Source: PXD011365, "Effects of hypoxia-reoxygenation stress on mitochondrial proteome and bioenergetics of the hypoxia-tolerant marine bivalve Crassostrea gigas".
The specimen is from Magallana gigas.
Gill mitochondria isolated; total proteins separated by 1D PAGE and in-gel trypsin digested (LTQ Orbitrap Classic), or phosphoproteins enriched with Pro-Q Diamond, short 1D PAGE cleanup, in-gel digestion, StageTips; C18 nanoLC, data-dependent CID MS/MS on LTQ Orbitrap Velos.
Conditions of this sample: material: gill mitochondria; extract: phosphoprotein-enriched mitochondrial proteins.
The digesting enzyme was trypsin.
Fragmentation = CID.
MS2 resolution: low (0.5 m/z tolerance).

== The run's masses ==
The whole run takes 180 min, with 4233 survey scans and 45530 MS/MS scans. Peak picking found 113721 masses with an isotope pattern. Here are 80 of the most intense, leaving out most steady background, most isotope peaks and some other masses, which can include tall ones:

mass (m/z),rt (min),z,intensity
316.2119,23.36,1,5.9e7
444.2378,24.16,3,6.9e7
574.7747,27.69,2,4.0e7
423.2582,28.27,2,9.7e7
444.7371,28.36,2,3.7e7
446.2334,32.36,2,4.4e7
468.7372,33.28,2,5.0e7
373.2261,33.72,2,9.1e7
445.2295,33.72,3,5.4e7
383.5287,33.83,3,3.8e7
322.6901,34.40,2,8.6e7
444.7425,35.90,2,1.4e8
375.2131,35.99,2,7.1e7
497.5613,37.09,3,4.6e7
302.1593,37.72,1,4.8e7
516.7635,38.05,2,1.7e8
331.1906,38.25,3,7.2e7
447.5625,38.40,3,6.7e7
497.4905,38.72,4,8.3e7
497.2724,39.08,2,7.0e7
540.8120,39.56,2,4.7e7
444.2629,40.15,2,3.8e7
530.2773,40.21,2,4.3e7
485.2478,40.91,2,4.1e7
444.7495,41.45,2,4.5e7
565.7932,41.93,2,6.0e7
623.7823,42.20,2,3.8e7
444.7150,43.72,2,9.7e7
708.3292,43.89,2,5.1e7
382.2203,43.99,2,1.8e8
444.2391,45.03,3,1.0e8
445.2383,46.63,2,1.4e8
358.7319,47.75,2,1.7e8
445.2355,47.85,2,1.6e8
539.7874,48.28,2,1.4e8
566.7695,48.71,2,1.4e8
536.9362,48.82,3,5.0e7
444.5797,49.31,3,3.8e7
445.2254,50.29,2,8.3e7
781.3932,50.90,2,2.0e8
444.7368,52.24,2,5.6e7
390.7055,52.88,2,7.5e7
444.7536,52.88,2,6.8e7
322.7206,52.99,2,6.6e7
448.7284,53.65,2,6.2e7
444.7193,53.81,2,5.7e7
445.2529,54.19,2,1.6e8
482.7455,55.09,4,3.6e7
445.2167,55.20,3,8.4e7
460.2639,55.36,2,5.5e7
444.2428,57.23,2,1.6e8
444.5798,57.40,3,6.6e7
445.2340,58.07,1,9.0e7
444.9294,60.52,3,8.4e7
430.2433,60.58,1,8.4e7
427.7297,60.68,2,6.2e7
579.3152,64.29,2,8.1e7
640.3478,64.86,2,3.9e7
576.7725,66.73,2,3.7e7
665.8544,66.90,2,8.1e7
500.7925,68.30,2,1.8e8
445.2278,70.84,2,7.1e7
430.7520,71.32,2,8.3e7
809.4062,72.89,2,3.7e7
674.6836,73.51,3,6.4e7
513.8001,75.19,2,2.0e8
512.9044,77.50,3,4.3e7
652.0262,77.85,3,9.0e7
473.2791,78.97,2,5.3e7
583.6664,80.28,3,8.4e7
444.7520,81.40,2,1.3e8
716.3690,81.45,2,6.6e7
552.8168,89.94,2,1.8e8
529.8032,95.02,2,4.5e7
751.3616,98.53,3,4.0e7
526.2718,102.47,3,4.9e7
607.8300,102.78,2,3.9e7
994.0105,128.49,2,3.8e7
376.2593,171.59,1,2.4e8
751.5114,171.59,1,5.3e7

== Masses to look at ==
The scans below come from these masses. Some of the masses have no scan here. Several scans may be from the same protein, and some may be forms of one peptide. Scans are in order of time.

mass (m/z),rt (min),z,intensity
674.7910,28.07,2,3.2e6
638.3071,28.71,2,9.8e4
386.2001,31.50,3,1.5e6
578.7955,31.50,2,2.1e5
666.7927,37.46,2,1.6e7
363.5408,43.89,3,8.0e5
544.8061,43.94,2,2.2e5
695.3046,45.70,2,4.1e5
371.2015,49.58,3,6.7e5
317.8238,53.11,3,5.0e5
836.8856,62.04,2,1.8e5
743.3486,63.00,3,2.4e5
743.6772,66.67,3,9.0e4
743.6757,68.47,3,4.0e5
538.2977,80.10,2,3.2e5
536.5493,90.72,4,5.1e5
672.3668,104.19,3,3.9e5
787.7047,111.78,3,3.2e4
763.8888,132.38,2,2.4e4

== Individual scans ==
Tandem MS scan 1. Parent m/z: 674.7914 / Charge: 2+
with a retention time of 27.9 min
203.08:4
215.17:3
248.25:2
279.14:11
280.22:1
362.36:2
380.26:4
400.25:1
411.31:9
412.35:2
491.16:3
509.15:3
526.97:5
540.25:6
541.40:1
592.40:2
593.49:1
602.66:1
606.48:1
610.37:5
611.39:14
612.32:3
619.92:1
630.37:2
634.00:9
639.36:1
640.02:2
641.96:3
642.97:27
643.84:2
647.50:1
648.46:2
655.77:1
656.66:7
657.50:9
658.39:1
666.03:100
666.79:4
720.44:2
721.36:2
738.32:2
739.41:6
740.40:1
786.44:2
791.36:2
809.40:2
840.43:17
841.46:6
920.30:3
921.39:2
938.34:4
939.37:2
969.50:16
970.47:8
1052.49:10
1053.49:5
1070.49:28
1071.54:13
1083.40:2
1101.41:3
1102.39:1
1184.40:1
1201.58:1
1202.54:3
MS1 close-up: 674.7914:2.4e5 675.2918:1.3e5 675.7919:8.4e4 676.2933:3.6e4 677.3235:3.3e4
Best match: M[Oxidation]MTETQAEYTK, probability 65%; alternatively MM[Oxidation]TETQAEYTK, probability 30%
These differ only in where the modification sits.
Source protein: Tetraspanin (CGI_10010785, K1QBC6, Magallana gigas)
Peak annotations, assuming the first: [(248.25, "y2"), (279.14, "b2"), (380.26, "b3"), (411.31, "y3"), (412.35, "y3 13C"), (491.16, "b4-H2O"), (509.15, "b4"), (540.25, "y4"), (541.40, "y4 13C"), (610.37, "b5"), (611.39, "y5"), (612.32, "y5 13C"), (666.03, "precursor-H2O++"), (738.32, "b6"), (739.41, "y6"), (740.40, "y6 13C"), (791.36, "b7-H2O"), (809.40, "b7"), (840.43, "y7"), (841.46, "y7 13C"), (920.30, "b8-H2O"), (938.34, "b8"), (939.37, "b8 13C"), (969.50, "y8"), (970.47, "y8 13C"), (1052.49, "y9-H2O"), (1070.49, "y9"), (1071.54, "y9 13C"), (1101.41, "b9"), (1102.39, "b9 13C"), (1202.54, "b10")]

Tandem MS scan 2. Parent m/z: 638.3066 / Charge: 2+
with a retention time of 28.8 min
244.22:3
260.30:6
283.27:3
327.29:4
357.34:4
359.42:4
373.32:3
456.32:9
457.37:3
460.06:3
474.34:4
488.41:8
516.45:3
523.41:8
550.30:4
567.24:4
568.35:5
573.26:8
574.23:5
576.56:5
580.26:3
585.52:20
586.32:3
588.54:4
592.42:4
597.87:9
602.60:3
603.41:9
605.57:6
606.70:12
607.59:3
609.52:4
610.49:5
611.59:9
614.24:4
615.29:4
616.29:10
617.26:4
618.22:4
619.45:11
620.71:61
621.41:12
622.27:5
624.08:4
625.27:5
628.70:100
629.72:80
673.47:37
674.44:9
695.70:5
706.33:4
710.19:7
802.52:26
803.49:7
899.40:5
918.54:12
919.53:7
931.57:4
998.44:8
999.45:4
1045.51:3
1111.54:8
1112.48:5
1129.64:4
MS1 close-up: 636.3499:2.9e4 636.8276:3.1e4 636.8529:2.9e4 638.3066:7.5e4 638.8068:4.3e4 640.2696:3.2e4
Best match: ETNEEGQEVIK, probability 99%
Source protein: a variant or close relative of Polypeptide N-acetylgalactosaminyltransferase 5 (CGI_10020020, K1QCI8, Magallana gigas)
Peak annotations: [(260.30, "y2"), (327.29, "b3-H2O"), (359.42, "y3"), (456.32, "b4-H2O"), (474.34, "b4"), (488.41, "y4"), (523.41, "y9++"), (603.41, "b5"), (616.29, "y5"), (617.26, "y5 13C"), (673.47, "y6"), (674.44, "y6 13C"), (802.52, "y7"), (803.49, "y7 13C"), (899.40, "b8-H2O"), (931.57, "y8"), (998.44, "b9-H2O"), (1045.51, "y9"), (1111.54, "b10-H2O")]

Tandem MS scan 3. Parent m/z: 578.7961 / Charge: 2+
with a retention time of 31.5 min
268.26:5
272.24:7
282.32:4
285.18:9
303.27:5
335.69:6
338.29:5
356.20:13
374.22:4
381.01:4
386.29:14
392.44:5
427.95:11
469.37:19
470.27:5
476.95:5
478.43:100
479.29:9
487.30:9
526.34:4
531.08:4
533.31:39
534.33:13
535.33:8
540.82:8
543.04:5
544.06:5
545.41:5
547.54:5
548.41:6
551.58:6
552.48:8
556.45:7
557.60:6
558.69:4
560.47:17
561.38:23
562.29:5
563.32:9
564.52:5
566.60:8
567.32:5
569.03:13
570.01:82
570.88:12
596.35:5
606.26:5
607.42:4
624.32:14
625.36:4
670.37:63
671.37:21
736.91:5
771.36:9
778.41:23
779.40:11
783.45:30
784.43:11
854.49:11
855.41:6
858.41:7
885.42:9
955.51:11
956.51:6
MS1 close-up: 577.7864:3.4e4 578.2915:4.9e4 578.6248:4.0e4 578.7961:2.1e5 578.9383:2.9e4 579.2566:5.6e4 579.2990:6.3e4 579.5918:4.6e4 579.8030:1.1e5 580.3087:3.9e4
Best match: SNTALHFNPR, probability 99%
Source protein: Galectin (A0A8W8I3Y3, Magallana gigas)
Peak annotations: [(272.24, "y2"), (285.18, "b3-H2O"), (303.27, "b3"), (335.69, "y5++"), (356.20, "b4-H2O"), (374.22, "b4"), (386.29, "y3"), (427.95, "y7++"), (469.37, "y8-H2O++ or b5-H2O"), (478.43, "y8++"), (487.30, "b5"), (533.31, "y4"), (534.33, "y4 13C"), (570.01, "precursor-H2O++"), (596.35, "a6"), (606.26, "b6-H2O"), (624.32, "b6"), (625.36, "b6 13C"), (670.37, "y5"), (671.37, "y5 13C"), (771.36, "b7"), (783.45, "y6"), (784.43, "y6 13C"), (854.49, "y7"), (855.41, "y7 13C"), (885.42, "b8"), (955.51, "y8"), (956.51, "y8 13C")]

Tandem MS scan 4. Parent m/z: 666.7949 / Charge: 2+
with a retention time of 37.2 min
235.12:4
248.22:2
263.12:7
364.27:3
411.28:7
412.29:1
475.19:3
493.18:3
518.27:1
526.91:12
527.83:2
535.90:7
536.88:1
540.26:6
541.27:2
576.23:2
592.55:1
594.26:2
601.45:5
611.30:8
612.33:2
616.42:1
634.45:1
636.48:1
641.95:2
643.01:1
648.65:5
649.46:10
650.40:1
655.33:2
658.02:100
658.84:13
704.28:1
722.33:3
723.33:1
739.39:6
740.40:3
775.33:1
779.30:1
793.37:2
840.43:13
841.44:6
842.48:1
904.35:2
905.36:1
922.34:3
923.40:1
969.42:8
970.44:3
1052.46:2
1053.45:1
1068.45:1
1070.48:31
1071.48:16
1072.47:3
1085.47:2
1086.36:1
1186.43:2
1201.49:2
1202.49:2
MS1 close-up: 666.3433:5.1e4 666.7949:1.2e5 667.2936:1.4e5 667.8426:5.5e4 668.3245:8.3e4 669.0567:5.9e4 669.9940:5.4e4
Best match: MMTETQAEYTK, probability 99%
Source protein: Tetraspanin (CGI_10010785, K1QBC6, Magallana gigas)
Peak annotations: [(235.12, "a2"), (263.12, "b2"), (364.27, "b3"), (411.28, "y3"), (412.29, "y3 13C"), (475.19, "b4-H2O"), (493.18, "b4"), (526.91, "y9-H2O++"), (535.90, "y9++"), (540.26, "y4"), (541.27, "y4 13C"), (576.23, "b5-H2O"), (601.45, "y10++"), (611.30, "y5"), (612.33, "y5 13C"), (658.02, "precursor-H2O++"), (739.39, "y6"), (740.40, "y6 13C"), (793.37, "b7"), (840.43, "y7"), (841.44, "y7 13C"), (922.34, "b8"), (923.40, "b8 13C"), (969.42, "y8"), (970.44, "y8 13C"), (1070.48, "y9"), (1071.48, "y9 13C"), (1085.47, "b9"), (1086.36, "b9 13C"), (1201.49, "y10"), (1202.49, "y10 13C")]

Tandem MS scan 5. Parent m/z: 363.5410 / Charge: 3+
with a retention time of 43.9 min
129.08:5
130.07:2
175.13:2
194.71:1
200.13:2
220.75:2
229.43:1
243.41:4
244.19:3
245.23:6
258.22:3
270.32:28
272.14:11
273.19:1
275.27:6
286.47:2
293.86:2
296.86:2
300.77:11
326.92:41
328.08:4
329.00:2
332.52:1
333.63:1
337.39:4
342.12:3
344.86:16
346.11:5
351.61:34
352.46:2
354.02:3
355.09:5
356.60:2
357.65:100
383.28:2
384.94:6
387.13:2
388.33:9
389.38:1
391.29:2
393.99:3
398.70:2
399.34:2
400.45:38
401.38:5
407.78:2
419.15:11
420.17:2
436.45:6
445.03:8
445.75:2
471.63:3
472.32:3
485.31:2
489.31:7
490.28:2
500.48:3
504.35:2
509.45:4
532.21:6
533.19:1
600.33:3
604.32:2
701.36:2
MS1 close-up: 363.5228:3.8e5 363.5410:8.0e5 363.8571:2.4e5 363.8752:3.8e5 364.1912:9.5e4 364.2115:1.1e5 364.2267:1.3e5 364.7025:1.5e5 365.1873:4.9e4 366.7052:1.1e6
Best match: AKVWDTIQK, probability 99%
Source protein: Tetraspanin (CGI_10010785, K1QBC6, Magallana gigas)
Peak annotations: [(200.13, "b2"), (243.41, "b4++"), (245.23, "y4++"), (275.27, "y2"), (300.77, "b5++"), (351.61, "b6++"), (357.65, "precursor-H2O+++"), (388.33, "y3"), (389.38, "y3 13C"), (485.31, "b4"), (489.31, "y4"), (490.28, "y4 13C"), (509.45, "y8++"), (600.33, "b5")]

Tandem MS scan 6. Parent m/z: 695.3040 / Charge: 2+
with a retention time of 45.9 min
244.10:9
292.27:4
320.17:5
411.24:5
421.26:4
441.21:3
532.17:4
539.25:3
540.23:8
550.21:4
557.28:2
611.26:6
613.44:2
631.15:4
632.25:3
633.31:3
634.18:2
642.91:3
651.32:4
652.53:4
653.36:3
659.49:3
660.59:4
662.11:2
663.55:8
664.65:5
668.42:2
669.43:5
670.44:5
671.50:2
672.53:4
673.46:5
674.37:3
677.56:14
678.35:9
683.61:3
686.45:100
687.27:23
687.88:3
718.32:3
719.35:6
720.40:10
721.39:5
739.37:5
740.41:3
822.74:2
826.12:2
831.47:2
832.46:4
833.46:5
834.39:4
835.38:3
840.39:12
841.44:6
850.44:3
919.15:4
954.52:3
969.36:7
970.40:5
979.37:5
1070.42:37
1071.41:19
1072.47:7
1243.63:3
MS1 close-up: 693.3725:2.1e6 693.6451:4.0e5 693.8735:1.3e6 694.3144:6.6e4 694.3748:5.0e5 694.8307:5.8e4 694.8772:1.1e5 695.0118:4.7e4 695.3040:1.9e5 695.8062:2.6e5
Compared with scan 4, the neutral mass is about 57.02 Da heavier. The peaks in common include that scan's y3, y4, y5, y6, y7, y8 and y9. Moved by the same mass: scan 4's b2 to 320.17, b4 to 550.21, b7 to 850.44, b8 to 979.37.
Best match: [Carbamidomethyl]-MMTETQAEYTK, probability 75%
Source protein: Tetraspanin (CGI_10010785, K1QBC6, Magallana gigas), if the peptide is right
Peak annotations: [(320.17, "b2"), (411.24, "y3"), (532.17, "b4-H2O"), (540.23, "y4"), (550.21, "b4"), (611.26, "y5"), (651.32, "b5"), (686.45, "precursor-H2O++"), (739.37, "y6"), (740.41, "y6 13C"), (840.39, "y7"), (841.44, "y7 13C"), (850.44, "b7"), (969.36, "y8"), (970.40, "y8 13C"), (979.37, "b8"), (1070.42, "y9"), (1071.41, "y9 13C")]

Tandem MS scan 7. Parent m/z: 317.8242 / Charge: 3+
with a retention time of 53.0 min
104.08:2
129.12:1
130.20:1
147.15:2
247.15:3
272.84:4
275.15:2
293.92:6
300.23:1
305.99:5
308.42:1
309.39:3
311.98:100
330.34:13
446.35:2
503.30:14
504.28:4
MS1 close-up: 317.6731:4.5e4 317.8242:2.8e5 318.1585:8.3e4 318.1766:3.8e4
Best match: EYDHLFK, probability 99%
Source protein: Ras-related protein Rab-35 (A0A8W8KBX5, Magallana gigas)
Peak annotations: [(272.84, "y4++"), (311.98, "precursor-H2O+++"), (330.34, "y5++")]

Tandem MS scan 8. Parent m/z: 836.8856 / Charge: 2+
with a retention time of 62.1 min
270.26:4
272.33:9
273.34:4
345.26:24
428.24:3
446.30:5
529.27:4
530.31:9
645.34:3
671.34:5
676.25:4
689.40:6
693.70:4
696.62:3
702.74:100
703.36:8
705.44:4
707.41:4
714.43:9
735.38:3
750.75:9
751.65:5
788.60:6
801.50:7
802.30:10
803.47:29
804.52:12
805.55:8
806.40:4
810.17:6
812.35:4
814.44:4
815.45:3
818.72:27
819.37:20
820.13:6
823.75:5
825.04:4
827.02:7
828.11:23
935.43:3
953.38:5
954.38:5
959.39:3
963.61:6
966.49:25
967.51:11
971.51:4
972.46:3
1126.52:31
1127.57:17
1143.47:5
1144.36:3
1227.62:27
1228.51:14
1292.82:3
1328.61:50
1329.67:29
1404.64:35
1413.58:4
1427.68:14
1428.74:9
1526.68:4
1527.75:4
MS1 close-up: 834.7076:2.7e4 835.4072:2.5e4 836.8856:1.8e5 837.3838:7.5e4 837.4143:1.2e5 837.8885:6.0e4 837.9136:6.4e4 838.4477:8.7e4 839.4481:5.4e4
Best match: C[Propionamide]AVTTC[Carbamidomethyl]YTGDNGVLK, probability 75%
Source protein: Uncharacterized protein (A0A8W8JNA7, Magallana gigas), if the peptide is right
Peak annotations: [(345.26, "b3"), (428.24, "b4-H2O"), (446.30, "b4"), (529.27, "b5-H2O"), (530.31, "y5"), (645.34, "y6"), (689.40, "b6-H2O"), (707.41, "b6"), (714.43, "y13++"), (803.47, "y8"), (804.52, "y8 13C"), (828.11, "precursor-H2O++"), (953.38, "b8-H2O"), (954.38, "b8-NH3"), (966.49, "y9"), (967.51, "y9 13C"), (971.51, "b8"), (1126.52, "y10"), (1127.57, "y10 13C"), (1143.47, "b10"), (1144.36, "b10 13C"), (1227.62, "y11"), (1228.51, "y11 13C"), (1328.61, "y12"), (1329.67, "y12 13C"), (1413.58, "b13"), (1427.68, "y13"), (1428.74, "y13 13C"), (1526.68, "b14"), (1527.75, "b14 13C")]

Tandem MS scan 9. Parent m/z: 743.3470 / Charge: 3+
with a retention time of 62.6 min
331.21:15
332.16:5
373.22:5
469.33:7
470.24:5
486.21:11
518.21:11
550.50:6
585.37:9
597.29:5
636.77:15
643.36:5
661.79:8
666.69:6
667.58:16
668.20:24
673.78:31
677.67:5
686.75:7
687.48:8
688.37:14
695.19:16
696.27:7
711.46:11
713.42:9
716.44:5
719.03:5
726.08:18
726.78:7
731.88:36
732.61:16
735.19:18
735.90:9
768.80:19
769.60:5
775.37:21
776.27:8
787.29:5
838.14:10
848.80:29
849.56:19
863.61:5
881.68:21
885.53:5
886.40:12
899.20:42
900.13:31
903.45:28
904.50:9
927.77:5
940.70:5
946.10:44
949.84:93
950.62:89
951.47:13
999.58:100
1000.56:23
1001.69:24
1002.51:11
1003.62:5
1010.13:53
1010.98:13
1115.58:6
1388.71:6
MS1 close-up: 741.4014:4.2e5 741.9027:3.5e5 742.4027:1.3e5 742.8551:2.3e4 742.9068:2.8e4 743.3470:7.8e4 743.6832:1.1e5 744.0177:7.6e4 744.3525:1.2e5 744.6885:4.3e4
Best match: C[Carbamidomethyl]AVTTC[Carbamidomethyl]YTGDNGVLKTPDGAK, probability 90%
Source protein: Uncharacterized protein (A0A8W8JNA7, Magallana gigas)
Peak annotations: [(331.21, "b3"), (373.22, "y4-NH3"), (469.33, "y5-H2O"), (550.50, "y11++"), (636.77, "y13++"), (686.75, "y14++"), (716.44, "y7"), (768.80, "y15++"), (848.80, "y16++"), (899.20, "y17++"), (949.84, "y18++")]

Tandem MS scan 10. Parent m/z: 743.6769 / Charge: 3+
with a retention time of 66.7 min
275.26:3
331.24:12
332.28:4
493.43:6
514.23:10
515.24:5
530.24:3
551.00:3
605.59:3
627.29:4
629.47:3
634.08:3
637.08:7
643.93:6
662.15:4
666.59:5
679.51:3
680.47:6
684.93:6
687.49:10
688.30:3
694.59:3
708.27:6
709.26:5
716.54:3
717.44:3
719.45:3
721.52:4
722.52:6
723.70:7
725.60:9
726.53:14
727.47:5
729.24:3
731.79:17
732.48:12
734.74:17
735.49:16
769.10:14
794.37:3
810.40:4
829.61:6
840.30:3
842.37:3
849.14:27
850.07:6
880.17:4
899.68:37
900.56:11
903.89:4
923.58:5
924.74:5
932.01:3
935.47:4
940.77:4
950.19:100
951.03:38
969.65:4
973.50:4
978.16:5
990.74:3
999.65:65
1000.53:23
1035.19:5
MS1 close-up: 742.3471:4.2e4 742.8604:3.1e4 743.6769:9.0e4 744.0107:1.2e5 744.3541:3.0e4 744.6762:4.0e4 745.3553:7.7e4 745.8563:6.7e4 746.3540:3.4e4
Against scan 9, the neutral mass is about 0.99 Da heavier. Shared peaks include scan 9's b3, y7, y15++, y16++, y17++ and y18++.
Best match: C[Carbamidomethyl]AVTTC[Carbamidomethyl]YTGDN[Deamidated]GVLKTPDGAK, probability 95%
Source protein: Uncharacterized protein (A0A8W8JNA7, Magallana gigas)
Peak annotations: [(275.26, "y3"), (331.24, "b3"), (493.43, "y10++"), (551.00, "y11++"), (687.49, "y14++"), (716.54, "y7"), (769.10, "y15++"), (829.61, "y8"), (849.14, "y16++"), (899.68, "y17++"), (950.19, "y18++"), (999.65, "y19++"), (1035.19, "y20++")]

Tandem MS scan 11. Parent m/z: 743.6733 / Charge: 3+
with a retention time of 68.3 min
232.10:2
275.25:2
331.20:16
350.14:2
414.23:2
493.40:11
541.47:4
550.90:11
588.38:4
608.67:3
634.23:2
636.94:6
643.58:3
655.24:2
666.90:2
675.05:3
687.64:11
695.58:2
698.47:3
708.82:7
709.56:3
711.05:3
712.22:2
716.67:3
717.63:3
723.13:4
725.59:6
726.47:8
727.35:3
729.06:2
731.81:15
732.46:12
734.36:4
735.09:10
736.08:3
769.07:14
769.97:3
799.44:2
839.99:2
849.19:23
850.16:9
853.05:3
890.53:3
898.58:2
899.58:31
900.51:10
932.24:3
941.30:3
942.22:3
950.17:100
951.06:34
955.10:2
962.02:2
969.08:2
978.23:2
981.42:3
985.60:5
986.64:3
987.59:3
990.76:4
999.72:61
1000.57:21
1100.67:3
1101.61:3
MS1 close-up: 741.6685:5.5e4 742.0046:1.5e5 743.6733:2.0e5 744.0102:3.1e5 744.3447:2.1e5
Same precursor as scan 10, but 2 min later. Recurring here: that scan's y10++, y11++, y14++, y15++, y16++, y17++, y18++ and y19++.
Best match: C[Carbamidomethyl]AVTTC[Carbamidomethyl]YTGDN[Deamidated]GVLKTPDGAK, probability 98%
Source protein: Uncharacterized protein (A0A8W8JNA7, Magallana gigas)
Peak annotations: [(232.10, "b2"), (275.25, "y3"), (331.20, "b3"), (414.23, "b4-H2O"), (493.40, "y10++"), (550.90, "y11++"), (588.38, "y6"), (636.94, "y13++"), (687.64, "y14++"), (698.47, "y7-H2O"), (769.07, "y15++"), (849.19, "y16++"), (899.58, "y17++"), (950.17, "y18++"), (985.60, "y10"), (986.64, "y10 13C"), (999.72, "y19++"), (1100.67, "y11"), (1101.61, "y11 13C")]

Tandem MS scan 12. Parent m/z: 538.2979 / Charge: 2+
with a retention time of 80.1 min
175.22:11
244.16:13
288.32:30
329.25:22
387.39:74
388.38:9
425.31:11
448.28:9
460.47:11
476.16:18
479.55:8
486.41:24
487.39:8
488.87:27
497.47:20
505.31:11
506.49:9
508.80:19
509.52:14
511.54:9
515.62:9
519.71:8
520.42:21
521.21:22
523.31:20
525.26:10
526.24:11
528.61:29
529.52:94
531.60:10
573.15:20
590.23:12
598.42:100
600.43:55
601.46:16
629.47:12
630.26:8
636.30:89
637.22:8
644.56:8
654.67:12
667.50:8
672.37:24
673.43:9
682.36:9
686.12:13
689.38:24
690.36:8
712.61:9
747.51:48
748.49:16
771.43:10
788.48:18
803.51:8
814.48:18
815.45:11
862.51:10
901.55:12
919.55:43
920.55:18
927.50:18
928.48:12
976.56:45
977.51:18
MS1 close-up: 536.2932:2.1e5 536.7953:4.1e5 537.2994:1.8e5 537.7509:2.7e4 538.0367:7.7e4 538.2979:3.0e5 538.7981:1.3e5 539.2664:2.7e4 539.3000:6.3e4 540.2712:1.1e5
Best match: VGGDFNVVLR, probability 99%
Source protein: Galectin (A0A8W8I3Y3, Magallana gigas)
Peak annotations: [(175.22, "y1"), (288.32, "y2"), (329.25, "b4"), (387.39, "y3"), (388.38, "y3 13C"), (448.28, "a5"), (460.47, "y8++"), (486.41, "y4"), (487.39, "y4 13C"), (488.87, "y9++"), (529.52, "precursor-H2O++"), (590.23, "b6"), (600.43, "y5"), (601.46, "y5 13C"), (672.37, "b7-NH3"), (673.43, "b7-NH3 13C"), (689.38, "b7"), (690.36, "b7 13C"), (747.51, "y6"), (748.49, "y6 13C"), (771.43, "b8-NH3"), (788.48, "b8"), (862.51, "y7"), (901.55, "b9"), (919.55, "y8"), (920.55, "y8 13C"), (976.56, "y9"), (977.51, "y9 13C")]

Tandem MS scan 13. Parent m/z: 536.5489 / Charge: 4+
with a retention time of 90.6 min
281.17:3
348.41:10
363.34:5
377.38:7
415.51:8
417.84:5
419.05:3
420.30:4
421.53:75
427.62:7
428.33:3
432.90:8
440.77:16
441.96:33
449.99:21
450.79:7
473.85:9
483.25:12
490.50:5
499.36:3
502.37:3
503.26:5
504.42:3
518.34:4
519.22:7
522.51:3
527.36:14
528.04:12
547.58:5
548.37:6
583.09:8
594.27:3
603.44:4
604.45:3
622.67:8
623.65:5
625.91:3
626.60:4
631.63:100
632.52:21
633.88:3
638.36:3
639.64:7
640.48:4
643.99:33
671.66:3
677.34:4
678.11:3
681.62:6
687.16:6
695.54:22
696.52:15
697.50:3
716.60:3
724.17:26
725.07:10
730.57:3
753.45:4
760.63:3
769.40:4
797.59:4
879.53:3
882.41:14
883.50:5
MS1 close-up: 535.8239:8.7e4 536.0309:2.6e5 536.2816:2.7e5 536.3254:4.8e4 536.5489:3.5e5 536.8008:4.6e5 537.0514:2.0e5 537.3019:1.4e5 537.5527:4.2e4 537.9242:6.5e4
Best match: LIHYPEEPATLYLTNLKK, probability 99%
Source protein: a variant or close relative of Uncharacterized protein (A0A8W8JNA7, Magallana gigas)
Peak annotations: [(421.53, "y11+++"), (441.96, "b7++"), (502.37, "y4"), (527.36, "b4"), (583.09, "y10++"), (603.44, "y5"), (631.63, "y11++"), (716.60, "y6"), (753.45, "b6"), (879.53, "y7"), (882.41, "b7"), (883.50, "b7 13C")]

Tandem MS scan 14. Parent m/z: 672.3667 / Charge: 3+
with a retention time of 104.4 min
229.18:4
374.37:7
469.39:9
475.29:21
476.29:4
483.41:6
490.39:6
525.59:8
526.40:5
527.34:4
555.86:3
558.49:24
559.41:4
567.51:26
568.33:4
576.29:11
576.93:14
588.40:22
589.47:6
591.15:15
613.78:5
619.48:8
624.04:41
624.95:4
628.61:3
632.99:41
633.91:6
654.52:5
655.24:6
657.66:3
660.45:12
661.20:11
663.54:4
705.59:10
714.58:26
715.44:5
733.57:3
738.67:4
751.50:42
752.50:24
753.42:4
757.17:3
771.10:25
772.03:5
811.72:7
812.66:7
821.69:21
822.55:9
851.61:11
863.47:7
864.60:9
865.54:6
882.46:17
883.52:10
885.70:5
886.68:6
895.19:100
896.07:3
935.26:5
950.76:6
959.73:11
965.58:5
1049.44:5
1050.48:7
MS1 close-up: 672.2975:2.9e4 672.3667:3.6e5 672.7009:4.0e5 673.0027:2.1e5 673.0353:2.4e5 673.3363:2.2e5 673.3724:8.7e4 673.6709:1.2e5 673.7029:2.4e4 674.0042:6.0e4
Relative to scan 13, this peptide measures about 128.09 Da lighter. The peaks in common include scan 13's b7. Moved by the same mass: scan 13's y4 to 374.37 (y3 here), y5 to 475.29 (y4 here), y6 to 588.40 (y5 here), y7 to 751.50 (y6 here).
Best match: LIHYPEEPATLYLTNLK, probability 99%
Source protein: a variant or close relative of Uncharacterized protein (A0A8W8JNA7, Magallana gigas)
Peak annotations: [(374.37, "y3"), (475.29, "y4"), (476.29, "y4 13C"), (483.41, "y8++"), (490.39, "b8++"), (558.49, "y10-H2O++"), (567.51, "y10++ or b10-H2O++"), (576.29, "b10++"), (588.40, "y5"), (589.47, "y5 13C"), (624.04, "b11-H2O++"), (632.99, "b11++"), (705.59, "b12-H2O++"), (714.58, "b12++"), (751.50, "y6"), (752.50, "y6 13C"), (771.10, "b13++"), (821.69, "b14++"), (864.60, "y7"), (865.54, "y7 13C"), (882.46, "b7"), (883.52, "b7 13C"), (895.19, "y15++"), (935.26, "b16++"), (965.58, "y8"), (1050.48, "b9")]

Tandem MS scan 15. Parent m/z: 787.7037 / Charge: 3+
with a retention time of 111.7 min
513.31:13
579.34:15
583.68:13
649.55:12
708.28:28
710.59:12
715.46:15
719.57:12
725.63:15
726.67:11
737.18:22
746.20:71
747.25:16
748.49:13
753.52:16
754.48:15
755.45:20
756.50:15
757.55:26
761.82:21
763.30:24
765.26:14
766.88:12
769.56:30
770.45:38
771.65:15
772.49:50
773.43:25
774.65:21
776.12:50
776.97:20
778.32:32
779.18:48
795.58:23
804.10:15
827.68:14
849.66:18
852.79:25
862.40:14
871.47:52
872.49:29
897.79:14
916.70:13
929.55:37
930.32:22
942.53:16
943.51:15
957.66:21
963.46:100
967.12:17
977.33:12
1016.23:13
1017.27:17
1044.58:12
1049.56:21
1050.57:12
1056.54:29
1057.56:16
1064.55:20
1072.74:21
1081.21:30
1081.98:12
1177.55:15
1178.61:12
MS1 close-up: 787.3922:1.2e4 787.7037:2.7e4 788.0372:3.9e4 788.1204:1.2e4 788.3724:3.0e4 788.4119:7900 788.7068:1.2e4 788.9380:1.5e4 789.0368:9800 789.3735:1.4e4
Best match: SITEQNVYEIQNAYENGFNK, probability 90%
Source protein: Eukaryotic translation initiation factor 3 subunit L (A0A8W8MI63, Magallana gigas)
Peak annotations: [(579.34, "y5"), (649.55, "y11++"), (708.28, "y6"), (710.59, "b12++"), (746.20, "b13++"), (755.45, "b7-NH3"), (772.49, "b7"), (773.43, "b7 13C"), (795.58, "y13++"), (827.68, "b14++"), (871.47, "y7"), (872.49, "y7 13C"), (942.53, "y8"), (1056.54, "y9"), (1057.56, "y9 13C"), (1064.55, "b9"), (1081.21, "y18++"), (1177.55, "b10"), (1178.61, "b10 13C")]

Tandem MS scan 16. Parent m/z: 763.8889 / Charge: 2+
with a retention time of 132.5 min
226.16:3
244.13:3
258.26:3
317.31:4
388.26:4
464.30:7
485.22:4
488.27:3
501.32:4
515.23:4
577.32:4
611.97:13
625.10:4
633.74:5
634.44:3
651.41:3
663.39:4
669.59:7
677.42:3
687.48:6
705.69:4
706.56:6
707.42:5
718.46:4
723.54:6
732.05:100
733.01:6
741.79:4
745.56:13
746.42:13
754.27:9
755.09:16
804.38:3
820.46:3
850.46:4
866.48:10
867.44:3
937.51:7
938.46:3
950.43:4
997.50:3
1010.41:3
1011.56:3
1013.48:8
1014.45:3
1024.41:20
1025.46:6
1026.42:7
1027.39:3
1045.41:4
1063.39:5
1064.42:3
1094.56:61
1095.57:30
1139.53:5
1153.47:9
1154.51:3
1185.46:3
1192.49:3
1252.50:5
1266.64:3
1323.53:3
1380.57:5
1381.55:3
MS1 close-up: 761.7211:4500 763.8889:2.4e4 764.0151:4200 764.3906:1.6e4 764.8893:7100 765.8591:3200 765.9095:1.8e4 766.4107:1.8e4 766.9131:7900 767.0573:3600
Best match: [Acetyl]-M[Oxidation]DKPFYWLLQK, probability 99%
Source protein: Phosphatidylserine decarboxylase proenzyme, mitochondrial (A0A8W8K9I2, Magallana gigas)
Peak annotations: [(388.26, "y3"), (501.32, "y4"), (611.97, "y9++"), (677.42, "b5"), (687.48, "y5"), (755.09, "precursor-H2O++"), (850.46, "y6"), (997.50, "y7"), (1026.42, "b7"), (1027.39, "b7 13C"), (1094.56, "y8"), (1095.57, "y8 13C"), (1139.53, "b8"), (1252.50, "b9"), (1380.57, "b10"), (1381.55, "b10 13C")]

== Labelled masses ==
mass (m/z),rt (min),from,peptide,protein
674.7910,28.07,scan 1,M[Oxidation]MTETQAEYTK (site uncertain),Tetraspanin (K1QBC6)
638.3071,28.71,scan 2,ETNEEGQEVIK,a variant or close relative of Polypeptide N-acetylgalactosaminyltransferase 5 (K1QCI8)
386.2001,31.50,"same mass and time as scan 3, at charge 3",SNTALHFNPR,Galectin (A0A8W8I3Y3)
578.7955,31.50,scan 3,SNTALHFNPR,Galectin (A0A8W8I3Y3)
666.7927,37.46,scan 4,MMTETQAEYTK,Tetraspanin (K1QBC6)
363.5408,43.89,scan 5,AKVWDTIQK,Tetraspanin (K1QBC6)
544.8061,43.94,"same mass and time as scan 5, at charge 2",AKVWDTIQK,Tetraspanin (K1QBC6)
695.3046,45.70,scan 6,[Carbamidomethyl]-MMTETQAEYTK (uncertain),"Tetraspanin (K1QBC6), if the peptide is right"
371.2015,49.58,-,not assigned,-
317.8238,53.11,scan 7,EYDHLFK,Ras-related protein Rab-35 (A0A8W8KBX5)
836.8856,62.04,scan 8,C[Propionamide]AVTTC[Carbamidomethyl]YTGDNGVLK (uncertain),"Uncharacterized protein (A0A8W8JNA7), if the peptide is right"
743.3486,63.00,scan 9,C[Carbamidomethyl]AVTTC[Carbamidomethyl]YTGDNGVLKTPDGAK,Uncharacterized protein (A0A8W8JNA7)
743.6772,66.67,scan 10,C[Carbamidomethyl]AVTTC[Carbamidomethyl]YTGDN[Deamidated]GVLKTPDGAK,Uncharacterized protein (A0A8W8JNA7)
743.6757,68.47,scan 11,C[Carbamidomethyl]AVTTC[Carbamidomethyl]YTGDN[Deamidated]GVLKTPDGAK,Uncharacterized protein (A0A8W8JNA7)
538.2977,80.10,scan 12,VGGDFNVVLR,Galectin (A0A8W8I3Y3)
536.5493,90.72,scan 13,LIHYPEEPATLYLTNLKK,a variant or close relative of Uncharacterized protein (A0A8W8JNA7)
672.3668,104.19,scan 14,LIHYPEEPATLYLTNLK,a variant or close relative of Uncharacterized protein (A0A8W8JNA7)
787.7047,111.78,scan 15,SITEQNVYEIQNAYENGFNK,Eukaryotic translation initiation factor 3 subunit L (A0A8W8MI63)
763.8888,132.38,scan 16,[Acetyl]-M[Oxidation]DKPFYWLLQK,"Phosphatidylserine decarboxylase proenzyme, mitochondrial (A0A8W8K9I2)"

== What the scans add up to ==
- Scans 1, 4 and 5: 2 peptides of Tetraspanin (CGI_10010785, K1QBC6, Magallana gigas). These scans cover residues 117-127 and 133-141 of its 241 residues. Scan 6 may belong here too.
- Scans 3 and 12: 2 peptides of Galectin (A0A8W8I3Y3, Magallana gigas). These scans cover residues 48-57 and 251-260 of its 381 residues.
- Scans 9, 10, 11, 13 and 14: 3 peptides of Uncharacterized protein (A0A8W8JNA7, Magallana gigas) or of its close relatives. Scan 8 may belong here too.